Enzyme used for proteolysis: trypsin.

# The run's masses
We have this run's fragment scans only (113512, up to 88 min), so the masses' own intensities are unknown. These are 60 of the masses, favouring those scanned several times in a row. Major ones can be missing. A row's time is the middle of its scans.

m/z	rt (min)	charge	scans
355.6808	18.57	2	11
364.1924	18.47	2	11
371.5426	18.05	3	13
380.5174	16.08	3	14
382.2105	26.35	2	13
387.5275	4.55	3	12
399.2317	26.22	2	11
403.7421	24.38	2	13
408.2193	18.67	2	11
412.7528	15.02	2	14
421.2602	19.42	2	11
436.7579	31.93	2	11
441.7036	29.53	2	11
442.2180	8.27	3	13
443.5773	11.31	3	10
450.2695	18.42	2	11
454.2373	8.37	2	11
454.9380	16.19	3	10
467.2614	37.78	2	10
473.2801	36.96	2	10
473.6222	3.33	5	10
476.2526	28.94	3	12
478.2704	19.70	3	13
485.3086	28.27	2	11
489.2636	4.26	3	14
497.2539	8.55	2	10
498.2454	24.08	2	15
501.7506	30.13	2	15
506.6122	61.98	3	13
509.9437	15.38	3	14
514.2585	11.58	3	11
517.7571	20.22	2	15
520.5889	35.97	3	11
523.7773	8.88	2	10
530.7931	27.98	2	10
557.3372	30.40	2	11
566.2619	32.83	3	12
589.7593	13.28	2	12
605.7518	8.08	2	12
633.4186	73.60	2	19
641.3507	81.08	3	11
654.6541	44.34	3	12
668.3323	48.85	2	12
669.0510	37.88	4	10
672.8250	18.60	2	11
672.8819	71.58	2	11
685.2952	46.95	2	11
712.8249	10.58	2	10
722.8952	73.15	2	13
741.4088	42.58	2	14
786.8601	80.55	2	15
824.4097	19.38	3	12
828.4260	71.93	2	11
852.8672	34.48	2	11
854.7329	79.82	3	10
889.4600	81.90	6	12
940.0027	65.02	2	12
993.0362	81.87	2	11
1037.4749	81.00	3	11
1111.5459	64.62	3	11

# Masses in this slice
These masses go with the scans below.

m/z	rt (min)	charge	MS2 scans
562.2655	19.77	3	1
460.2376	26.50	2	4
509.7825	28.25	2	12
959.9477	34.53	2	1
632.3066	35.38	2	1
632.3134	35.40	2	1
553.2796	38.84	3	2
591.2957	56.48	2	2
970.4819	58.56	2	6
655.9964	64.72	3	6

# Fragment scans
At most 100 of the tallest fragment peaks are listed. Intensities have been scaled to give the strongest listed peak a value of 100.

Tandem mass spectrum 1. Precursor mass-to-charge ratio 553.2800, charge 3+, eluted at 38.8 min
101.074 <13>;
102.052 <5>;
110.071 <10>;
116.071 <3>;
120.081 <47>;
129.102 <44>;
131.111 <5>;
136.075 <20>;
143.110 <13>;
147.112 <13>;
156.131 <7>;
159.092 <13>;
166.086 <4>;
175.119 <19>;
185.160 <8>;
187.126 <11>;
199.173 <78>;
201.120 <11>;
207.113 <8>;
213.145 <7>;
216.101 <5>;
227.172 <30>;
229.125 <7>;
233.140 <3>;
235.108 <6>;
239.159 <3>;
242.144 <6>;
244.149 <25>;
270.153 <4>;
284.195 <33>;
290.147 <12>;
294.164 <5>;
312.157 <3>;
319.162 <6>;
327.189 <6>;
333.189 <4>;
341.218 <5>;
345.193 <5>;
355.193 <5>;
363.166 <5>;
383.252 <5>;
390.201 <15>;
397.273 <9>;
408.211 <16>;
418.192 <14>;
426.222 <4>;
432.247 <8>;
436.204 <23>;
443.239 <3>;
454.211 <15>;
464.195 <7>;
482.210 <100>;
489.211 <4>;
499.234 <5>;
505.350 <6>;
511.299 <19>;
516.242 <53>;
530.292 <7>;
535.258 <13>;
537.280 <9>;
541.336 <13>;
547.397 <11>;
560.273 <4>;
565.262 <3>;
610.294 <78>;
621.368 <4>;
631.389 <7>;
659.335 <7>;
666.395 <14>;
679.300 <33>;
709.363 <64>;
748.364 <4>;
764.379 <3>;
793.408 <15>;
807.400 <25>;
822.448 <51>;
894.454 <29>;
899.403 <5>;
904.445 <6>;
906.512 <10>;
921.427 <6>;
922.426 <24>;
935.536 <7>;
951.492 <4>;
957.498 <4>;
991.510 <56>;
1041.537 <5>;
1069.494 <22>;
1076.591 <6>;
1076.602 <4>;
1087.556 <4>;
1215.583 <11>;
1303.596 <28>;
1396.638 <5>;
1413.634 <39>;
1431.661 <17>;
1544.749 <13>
Possible sequences: {"LLQSFFDKYPEDR": "confident"}
Fragment assignments: 175.119 [y1+ +R], 290.147 [y2+ +D], 516.242 [y4+ +PE], 679.300 [y5+ +Y], 807.400 [y6+ +K], 922.426 [y7+ +D], 1069.494 [y8+ +F], 535.258 [y8++], 1303.596 [y10+ +SF], 1431.661 [y11+ +Q], 1544.749 [y12+ +L], 227.172 [b2+ +LL], 1413.634 [y11-H2O+], 363.166 [internal QSF], 120.081 [imm. F], 136.075 [imm. Y]

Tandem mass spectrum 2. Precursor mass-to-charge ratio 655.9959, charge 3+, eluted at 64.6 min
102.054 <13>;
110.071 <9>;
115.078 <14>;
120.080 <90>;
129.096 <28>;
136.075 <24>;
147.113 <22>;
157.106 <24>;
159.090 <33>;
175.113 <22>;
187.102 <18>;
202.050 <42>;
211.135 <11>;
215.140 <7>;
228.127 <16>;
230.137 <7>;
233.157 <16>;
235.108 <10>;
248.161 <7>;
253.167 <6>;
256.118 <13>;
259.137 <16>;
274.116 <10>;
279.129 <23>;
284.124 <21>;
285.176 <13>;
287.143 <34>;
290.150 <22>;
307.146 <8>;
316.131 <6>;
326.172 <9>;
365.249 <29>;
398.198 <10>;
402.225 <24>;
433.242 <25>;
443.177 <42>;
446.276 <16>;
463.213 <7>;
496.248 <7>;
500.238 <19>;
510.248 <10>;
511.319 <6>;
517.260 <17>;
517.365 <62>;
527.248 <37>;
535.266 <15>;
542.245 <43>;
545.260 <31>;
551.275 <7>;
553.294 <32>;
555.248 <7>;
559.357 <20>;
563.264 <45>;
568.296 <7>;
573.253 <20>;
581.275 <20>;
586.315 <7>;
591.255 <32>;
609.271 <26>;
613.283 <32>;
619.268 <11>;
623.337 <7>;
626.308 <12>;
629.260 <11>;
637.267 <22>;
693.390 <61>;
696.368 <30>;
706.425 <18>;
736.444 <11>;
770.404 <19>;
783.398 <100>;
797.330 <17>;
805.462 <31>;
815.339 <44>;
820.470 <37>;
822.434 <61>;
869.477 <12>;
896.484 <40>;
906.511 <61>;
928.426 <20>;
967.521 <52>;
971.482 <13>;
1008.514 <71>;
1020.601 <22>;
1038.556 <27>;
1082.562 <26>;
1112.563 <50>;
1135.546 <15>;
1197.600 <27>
Possible sequences: {"[Delta:H(2)C(2)]-SAEEVASDIAALSSYGTIR": "leaning"}
Fragment assignments: 446.276 [y4+], 696.368 [y6+ +SY], 783.398 [y7+ +S], 896.484 [y8+ +L], 967.521 [y9+ +A], 1038.556 [y10+ +A], 443.177 [b4+], 542.245 [b5+ +V], 613.283 [b6+ +A], 815.339 [b8+ +SD], 928.426 [b9+ +I], 797.330 [b8-H2O+], 102.054 [imm. E], 136.075 [imm. Y]

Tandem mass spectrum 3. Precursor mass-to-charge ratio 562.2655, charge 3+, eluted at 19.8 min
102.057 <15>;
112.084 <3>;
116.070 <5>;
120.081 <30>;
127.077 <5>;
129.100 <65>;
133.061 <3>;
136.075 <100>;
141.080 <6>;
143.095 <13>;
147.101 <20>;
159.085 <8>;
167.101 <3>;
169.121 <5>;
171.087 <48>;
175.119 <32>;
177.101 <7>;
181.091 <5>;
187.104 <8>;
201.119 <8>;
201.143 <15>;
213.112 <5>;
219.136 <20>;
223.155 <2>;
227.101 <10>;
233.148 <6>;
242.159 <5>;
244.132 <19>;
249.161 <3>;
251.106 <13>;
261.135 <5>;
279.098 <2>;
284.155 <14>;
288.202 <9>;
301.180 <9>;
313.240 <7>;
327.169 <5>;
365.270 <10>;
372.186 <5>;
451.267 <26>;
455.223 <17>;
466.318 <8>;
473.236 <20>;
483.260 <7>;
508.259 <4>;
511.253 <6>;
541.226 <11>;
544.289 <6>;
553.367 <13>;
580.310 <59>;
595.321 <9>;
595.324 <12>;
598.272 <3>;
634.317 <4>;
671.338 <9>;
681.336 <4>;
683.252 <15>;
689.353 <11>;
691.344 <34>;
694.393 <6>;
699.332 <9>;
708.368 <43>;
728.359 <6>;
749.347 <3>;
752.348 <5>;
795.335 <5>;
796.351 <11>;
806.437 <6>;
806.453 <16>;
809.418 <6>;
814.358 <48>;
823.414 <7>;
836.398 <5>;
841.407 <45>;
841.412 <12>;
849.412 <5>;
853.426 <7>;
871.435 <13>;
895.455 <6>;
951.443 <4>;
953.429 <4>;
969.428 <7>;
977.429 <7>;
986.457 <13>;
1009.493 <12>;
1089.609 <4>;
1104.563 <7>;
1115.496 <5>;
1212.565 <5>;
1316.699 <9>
Possible sequences: {"KDQTPEDYQEYLR": "confident"}
Fragment assignments: 175.119 [y1+ +R], 288.202 [y2+ +L], 451.267 [y3+ +Y], 580.310 [y4+ +E], 708.368 [y5+ +Q], 871.435 [y6+ +Y], 986.457 [y7+ +D], 1115.496 [y8+ +E], 1212.565 [y9+ +P], 244.132 [b2+ +KD], 372.186 [b3+ +Q], 473.236 [b4+ +T], 699.332 [b6+ +PE], 814.358 [b7+ +D], 977.429 [b8+ +Y], 691.344 [y5-NH3+], 853.426 [y6-H2O+], 969.428 [y7-NH3+], 598.272 [y9-NH3++], 227.101 [b2-NH3+], 455.223 [b4-H2O+], 796.351 [b7-H2O+], 671.338 [a6+], 279.098 [internal DY], 327.169 [internal QTP], 102.057 [imm. E], 136.075 [imm. Y]

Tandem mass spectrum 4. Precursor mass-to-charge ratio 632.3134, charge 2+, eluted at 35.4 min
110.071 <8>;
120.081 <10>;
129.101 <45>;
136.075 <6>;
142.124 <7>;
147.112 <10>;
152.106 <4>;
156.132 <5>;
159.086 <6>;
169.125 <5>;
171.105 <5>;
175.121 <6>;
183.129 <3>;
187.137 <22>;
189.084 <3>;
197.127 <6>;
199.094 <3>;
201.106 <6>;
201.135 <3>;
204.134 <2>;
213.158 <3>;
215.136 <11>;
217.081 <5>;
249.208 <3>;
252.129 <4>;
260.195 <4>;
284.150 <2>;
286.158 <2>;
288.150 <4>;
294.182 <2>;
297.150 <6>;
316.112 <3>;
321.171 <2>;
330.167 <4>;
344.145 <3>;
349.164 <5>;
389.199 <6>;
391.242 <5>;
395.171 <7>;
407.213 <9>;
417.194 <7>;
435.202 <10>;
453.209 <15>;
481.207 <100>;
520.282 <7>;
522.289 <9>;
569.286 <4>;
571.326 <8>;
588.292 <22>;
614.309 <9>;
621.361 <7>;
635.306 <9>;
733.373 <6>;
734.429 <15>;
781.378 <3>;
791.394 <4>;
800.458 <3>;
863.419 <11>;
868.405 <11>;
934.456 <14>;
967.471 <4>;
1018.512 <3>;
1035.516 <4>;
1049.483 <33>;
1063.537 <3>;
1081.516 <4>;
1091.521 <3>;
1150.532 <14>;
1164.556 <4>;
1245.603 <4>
Possible sequences: {"LTDAEVDEMLK": "confident"}
Fragment assignments: 147.112 [y1+ +K], 260.195 [y2+ +L], 391.242 [y3+ +M], 520.282 [y4+ +E], 635.306 [y5+ +D], 863.419 [y7+ +EV], 934.456 [y8+ +A], 1049.483 [y9+ +D], 1150.532 [y10+ +T], 215.136 [b2+ +LT], 330.167 [b3+ +D], 197.127 [b2-H2O+], 316.112 [internal DAE], 344.145 [internal EVD]

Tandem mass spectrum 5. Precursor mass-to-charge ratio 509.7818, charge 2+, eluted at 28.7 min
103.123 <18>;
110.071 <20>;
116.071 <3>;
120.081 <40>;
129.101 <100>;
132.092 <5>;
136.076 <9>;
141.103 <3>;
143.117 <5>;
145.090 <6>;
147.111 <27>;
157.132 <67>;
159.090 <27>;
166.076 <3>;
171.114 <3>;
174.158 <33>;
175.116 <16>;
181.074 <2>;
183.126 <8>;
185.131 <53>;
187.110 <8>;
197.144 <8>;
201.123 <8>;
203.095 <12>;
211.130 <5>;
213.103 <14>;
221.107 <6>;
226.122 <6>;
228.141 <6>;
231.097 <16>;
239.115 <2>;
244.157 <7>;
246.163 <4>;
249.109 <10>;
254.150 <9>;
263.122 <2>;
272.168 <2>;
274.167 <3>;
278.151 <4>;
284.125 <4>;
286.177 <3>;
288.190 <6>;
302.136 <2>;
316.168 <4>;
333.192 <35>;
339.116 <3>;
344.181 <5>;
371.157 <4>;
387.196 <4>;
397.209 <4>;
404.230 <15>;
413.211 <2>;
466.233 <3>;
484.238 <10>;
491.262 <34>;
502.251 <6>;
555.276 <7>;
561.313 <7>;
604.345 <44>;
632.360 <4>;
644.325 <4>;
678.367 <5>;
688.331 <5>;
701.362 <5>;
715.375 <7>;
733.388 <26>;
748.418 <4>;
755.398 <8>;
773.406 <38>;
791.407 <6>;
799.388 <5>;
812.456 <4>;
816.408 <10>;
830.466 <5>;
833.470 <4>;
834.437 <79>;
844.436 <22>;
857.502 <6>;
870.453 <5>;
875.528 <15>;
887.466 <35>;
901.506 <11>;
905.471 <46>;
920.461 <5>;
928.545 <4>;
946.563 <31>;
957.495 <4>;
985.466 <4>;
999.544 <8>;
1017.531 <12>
Possible sequences: {"LATELSAWK": "confident"}
Fragment assignments: 147.111 [y1+ +K], 333.192 [y2+ +W], 404.230 [y3+ +A], 491.262 [y4+ +S], 604.345 [y5+ +L], 733.388 [y6+ +E], 834.437 [y7+ +T], 905.471 [y8+ +A], 185.131 [b2+ +LA], 286.177 [b3+ +T], 129.101 [y1-H2O+], 316.168 [y2-NH3+], 715.375 [y6-H2O+], 887.466 [y8-H2O+], 397.209 [b4-H2O+], 157.132 [a2+], 201.123 [internal LS], 231.097 [internal TE], 284.125 [internal ATE-H2O], 302.136 [internal ATE], 344.181 [internal TEL], 159.090 [imm. W]

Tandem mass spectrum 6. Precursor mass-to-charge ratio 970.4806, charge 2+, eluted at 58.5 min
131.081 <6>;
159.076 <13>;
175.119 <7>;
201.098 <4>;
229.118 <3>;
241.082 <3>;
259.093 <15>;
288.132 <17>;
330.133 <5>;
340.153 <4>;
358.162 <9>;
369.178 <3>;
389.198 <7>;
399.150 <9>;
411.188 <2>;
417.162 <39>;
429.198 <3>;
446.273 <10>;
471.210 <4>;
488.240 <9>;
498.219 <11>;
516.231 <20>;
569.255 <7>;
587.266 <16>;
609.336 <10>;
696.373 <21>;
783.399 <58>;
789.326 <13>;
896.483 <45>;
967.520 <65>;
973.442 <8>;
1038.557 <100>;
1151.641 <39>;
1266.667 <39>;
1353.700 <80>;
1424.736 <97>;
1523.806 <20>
Possible sequences: {"SAEEVASDIAALSSYGTIR": "confident"}
Fragment assignments: 175.119 [y1+ +R], 446.273 [y4+ +GTI], 609.336 [y5+ +Y], 696.373 [y6+ +S], 783.399 [y7+ +S], 896.483 [y8+ +L], 967.520 [y9+ +A], 1038.557 [y10+ +A], 1151.641 [y11+ +I], 1266.667 [y12+ +D], 1353.700 [y13+ +S], 1424.736 [y14+ +A], 1523.806 [y15+ +V], 159.076 [b2+ +SA], 417.162 [b4+ +EE], 516.231 [b5+ +V], 587.266 [b6+ +A], 789.326 [b8+ +SD], 973.442 [b10+ +IA], 399.150 [b4-H2O+], 498.219 [b5-H2O+], 569.255 [b6-H2O+], 131.081 [a2+], 229.118 [internal EV], 241.082 [internal EE-H2O], 259.093 [internal EE], 340.153 [internal EEV-H2O], 358.162 [internal EEV], 429.198 [internal AEEV]

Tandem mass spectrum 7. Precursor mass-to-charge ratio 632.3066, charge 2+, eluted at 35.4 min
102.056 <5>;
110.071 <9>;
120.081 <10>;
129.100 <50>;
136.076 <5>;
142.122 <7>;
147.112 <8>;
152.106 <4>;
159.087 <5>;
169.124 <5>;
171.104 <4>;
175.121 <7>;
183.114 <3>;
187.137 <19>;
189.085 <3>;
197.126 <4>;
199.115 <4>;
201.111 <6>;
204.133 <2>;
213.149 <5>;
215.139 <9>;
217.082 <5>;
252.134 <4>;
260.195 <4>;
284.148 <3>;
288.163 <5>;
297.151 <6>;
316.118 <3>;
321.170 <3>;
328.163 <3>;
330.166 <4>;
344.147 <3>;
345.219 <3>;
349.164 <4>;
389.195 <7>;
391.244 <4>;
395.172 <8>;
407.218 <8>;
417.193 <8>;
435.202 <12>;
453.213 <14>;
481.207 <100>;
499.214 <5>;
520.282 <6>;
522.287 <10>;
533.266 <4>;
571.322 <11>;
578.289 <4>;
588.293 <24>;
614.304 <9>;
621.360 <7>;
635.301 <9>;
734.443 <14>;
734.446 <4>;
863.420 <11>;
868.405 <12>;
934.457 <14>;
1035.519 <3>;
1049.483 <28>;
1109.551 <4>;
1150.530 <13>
Same precursor as scan 4 and at about the same time. Shared peaks include that scan's y2+, y3+, y4+, y5+, y7+, y8+, y9+ and y10+.
Possible sequences: {"LTDAEVDEMLK": "fairly confident"}
Fragment assignments: 147.112 [y1+ +K], 260.195 [y2+ +L], 391.244 [y3+ +M], 520.282 [y4+ +E], 635.301 [y5+ +D], 863.420 [y7+ +EV], 934.457 [y8+ +A], 1049.483 [y9+ +D], 1150.530 [y10+ +T], 215.139 [b2+ +LT], 330.166 [b3+ +D], 197.126 [b2-H2O+], 102.056 [imm. E]

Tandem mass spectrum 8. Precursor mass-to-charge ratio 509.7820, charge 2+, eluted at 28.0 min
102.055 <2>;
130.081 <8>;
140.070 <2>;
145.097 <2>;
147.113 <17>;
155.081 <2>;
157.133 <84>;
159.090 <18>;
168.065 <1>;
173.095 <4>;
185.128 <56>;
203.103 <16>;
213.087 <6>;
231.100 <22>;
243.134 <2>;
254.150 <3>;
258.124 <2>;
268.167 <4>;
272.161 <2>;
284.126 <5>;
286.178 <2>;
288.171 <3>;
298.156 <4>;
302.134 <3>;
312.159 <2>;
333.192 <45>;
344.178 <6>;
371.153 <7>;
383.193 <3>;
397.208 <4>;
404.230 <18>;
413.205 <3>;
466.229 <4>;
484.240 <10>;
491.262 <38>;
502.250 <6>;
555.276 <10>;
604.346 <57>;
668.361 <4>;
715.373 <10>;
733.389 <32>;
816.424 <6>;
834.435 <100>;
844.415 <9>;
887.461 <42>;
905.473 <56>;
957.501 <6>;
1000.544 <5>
Same precursor as scan 5. Recurring here: that scan's y1+, y2+, y3+, y4+, y5+, y6+, y7+ and y8+.
Possible sequences: {"LATELSAWK": "confident"}
Fragment assignments: 147.113 [y1+ +K], 333.192 [y2+ +W], 404.230 [y3+ +A], 491.262 [y4+ +S], 604.346 [y5+ +L], 733.389 [y6+ +E], 834.435 [y7+ +T], 905.473 [y8+ +A], 185.128 [b2+ +LA], 286.178 [b3+ +T], 715.373 [y6-H2O+], 816.424 [y7-H2O+], 887.461 [y8-H2O+], 268.167 [b3-H2O+], 397.208 [b4-H2O+], 668.361 [b7-H2O+], 157.133 [a2+], 243.134 [internal EL], 254.150 [internal LSA-H2O], 258.124 [internal AW], 272.161 [internal LSA], 284.126 [internal ATE-H2O], 302.134 [internal ATE], 102.055 [imm. E], 159.090 [imm. W]

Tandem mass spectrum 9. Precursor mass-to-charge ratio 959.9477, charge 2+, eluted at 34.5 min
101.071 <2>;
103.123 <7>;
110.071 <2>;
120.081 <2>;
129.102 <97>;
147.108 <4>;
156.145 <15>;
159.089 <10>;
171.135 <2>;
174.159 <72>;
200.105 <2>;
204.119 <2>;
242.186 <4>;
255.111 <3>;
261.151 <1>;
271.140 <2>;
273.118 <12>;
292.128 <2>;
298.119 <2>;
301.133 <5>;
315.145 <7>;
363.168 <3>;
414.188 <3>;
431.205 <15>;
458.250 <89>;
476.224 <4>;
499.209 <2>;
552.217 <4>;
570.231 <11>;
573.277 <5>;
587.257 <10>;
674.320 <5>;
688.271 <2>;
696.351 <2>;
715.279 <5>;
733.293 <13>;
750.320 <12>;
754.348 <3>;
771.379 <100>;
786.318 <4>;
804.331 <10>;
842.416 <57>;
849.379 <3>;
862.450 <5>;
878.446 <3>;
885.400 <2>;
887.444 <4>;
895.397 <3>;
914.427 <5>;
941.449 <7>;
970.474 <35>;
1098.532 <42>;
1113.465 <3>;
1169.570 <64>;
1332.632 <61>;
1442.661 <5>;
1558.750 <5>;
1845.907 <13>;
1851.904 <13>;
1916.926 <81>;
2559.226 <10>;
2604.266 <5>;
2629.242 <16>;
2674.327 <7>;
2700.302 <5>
Possible sequences: {"ASNWQYAQQAPTDPWR": "confident"}
Fragment assignments: 458.250 [y3+ +PWR], 573.277 [y4+ +D], 674.320 [y5+ +T], 771.379 [y6+ +P], 842.416 [y7+ +A], 970.474 [y8+ +Q], 1098.532 [y9+ +Q], 1169.570 [y10+ +A], 1332.632 [y11+ +Y], 273.118 [b3+ +ASN], 587.257 [b5+ +WQ], 750.320 [b6+ +Y], 754.348 [y6-NH3+], 255.111 [b3-H2O+], 570.231 [b5-NH3+], 733.293 [b6-NH3+], 804.331 [b7-NH3+], 292.128 [internal QY], 315.145 [internal WQ], 363.168 [internal QYA], 101.071 [imm. Q], 159.089 [imm. W]

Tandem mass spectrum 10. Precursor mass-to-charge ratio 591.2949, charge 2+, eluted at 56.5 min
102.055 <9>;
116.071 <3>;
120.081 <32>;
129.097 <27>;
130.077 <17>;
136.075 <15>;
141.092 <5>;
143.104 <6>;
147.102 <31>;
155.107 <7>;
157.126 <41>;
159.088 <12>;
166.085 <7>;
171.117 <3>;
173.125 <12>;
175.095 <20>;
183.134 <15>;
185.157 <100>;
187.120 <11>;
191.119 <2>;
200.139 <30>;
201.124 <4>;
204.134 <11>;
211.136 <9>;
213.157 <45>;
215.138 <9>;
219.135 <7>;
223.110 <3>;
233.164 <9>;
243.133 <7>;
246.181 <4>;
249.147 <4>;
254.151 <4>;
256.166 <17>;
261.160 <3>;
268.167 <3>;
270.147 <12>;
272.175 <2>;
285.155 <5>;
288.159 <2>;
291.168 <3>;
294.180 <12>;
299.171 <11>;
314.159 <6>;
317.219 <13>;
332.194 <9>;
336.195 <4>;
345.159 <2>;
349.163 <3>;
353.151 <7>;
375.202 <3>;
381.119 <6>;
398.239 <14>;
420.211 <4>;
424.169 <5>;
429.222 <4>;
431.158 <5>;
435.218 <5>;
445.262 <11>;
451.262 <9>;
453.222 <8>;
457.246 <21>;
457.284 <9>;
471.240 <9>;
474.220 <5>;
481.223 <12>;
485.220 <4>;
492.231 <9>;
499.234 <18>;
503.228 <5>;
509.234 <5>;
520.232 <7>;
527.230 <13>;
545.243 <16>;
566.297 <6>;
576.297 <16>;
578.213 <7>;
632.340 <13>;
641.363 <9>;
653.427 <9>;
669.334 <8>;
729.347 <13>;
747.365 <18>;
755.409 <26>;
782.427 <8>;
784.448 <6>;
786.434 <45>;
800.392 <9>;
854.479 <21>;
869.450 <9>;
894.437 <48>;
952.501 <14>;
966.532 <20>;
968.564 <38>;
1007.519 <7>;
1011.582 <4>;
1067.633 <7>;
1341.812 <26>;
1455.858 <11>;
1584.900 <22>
Possible sequences: {"SSIFDWELGK": "fairly confident"}
Fragment assignments: 204.134 [y2+ +GK], 317.219 [y3+ +L], 632.340 [y5+ +WE], 747.365 [y6+ +D], 894.437 [y7+ +F], 1007.519 [y8+ +I], 288.159 [b3+ +SSI], 435.218 [b4+ +F], 729.347 [y6-H2O+], 270.147 [b3-H2O+], 102.055 [imm. E], 120.081 [imm. F]

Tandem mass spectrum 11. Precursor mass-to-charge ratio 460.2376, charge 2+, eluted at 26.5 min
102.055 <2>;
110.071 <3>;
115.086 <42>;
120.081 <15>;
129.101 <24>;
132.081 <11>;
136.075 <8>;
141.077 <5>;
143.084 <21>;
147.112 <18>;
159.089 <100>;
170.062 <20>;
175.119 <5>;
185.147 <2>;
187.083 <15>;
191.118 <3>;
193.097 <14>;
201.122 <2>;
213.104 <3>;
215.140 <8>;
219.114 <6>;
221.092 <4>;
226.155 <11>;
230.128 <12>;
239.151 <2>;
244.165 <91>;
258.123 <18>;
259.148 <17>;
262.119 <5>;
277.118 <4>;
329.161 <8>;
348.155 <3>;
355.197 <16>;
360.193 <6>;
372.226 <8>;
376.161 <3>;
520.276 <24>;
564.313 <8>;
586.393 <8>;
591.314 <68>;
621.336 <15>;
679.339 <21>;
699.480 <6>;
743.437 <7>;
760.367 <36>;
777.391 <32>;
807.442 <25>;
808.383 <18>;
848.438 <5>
Possible sequences: {"AAWAFEPK": "confident"}
Fragment assignments: 147.112 [y1+ +K], 244.165 [y2+ +P], 520.276 [y4+ +FE], 591.314 [y5+ +A], 777.391 [y6+ +W], 848.438 [y7+ +A], 143.084 [b2+ +AA], 329.161 [b3+ +W], 129.101 [y1-H2O+], 226.155 [y2-H2O+], 355.197 [y3-H2O+], 760.367 [y6-NH3+], 115.086 [a2+], 191.118 [internal AF-CO], 219.114 [internal AF], 230.128 [internal AW-CO], 258.123 [internal AW], 277.118 [internal FE], 348.155 [internal AFE], 102.055 [imm. E], 120.081 [imm. F], 159.089 [imm. W]

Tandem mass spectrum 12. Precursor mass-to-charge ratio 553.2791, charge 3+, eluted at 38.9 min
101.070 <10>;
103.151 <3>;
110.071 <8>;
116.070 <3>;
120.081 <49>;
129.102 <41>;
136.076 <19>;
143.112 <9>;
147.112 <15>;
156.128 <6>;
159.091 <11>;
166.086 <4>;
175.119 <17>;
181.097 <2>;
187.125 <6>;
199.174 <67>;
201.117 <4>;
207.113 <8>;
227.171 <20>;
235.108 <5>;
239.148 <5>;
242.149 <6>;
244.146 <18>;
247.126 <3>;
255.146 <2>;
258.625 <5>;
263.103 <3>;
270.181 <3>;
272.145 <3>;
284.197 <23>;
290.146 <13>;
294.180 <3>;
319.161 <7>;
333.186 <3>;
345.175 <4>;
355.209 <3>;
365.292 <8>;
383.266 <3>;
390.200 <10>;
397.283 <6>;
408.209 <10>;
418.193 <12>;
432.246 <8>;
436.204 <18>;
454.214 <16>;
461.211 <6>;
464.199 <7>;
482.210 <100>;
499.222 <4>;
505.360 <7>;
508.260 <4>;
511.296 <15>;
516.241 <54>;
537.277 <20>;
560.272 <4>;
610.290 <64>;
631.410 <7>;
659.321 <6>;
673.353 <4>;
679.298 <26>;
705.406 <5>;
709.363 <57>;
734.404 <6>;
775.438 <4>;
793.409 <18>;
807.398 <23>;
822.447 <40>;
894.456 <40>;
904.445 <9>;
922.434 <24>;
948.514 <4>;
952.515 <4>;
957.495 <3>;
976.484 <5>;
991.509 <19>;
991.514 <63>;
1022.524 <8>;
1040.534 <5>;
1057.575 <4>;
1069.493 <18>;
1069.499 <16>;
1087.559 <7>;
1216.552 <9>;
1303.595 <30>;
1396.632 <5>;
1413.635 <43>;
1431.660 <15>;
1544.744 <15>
The same precursor as scan 1 and at about the same time. Shared peaks include that scan's y4+, y5+, y6+, y7+, y8+, y10+, y11+ and y12+.
Possible sequences: {"LLQSFFDKYPEDR": "confident"}
Fragment assignments: 175.119 [y1+ +R], 290.146 [y2+ +D], 516.241 [y4+ +PE], 258.625 [y4++], 679.298 [y5+ +Y], 807.398 [y6+ +K], 922.434 [y7+ +D], 1069.493 [y8+ +F], 1216.552 [y9+ +F], 1303.595 [y10+ +S], 1431.660 [y11+ +Q], 1544.744 [y12+ +L], 227.171 [b2+ +LL], 499.222 [y4-NH3+], 1413.635 [y11-H2O+], 101.070 [imm. Q], 120.081 [imm. F], 136.076 [imm. Y]

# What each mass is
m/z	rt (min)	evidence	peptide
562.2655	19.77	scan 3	KDQTPEDYQEYLR
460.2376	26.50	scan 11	AAWAFEPK
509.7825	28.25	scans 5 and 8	LATELSAWK
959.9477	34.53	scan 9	ASNWQYAQQAPTDPWR
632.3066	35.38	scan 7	LTDAEVDEMLK
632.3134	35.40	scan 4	LTDAEVDEMLK
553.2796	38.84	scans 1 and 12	LLQSFFDKYPEDR
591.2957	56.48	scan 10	SSIFDWELGK
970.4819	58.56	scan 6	SAEEVASDIAALSSYGTIR
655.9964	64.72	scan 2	[Delta:H(2)C(2)]-SAEEVASDIAALSSYGTIR (uncertain)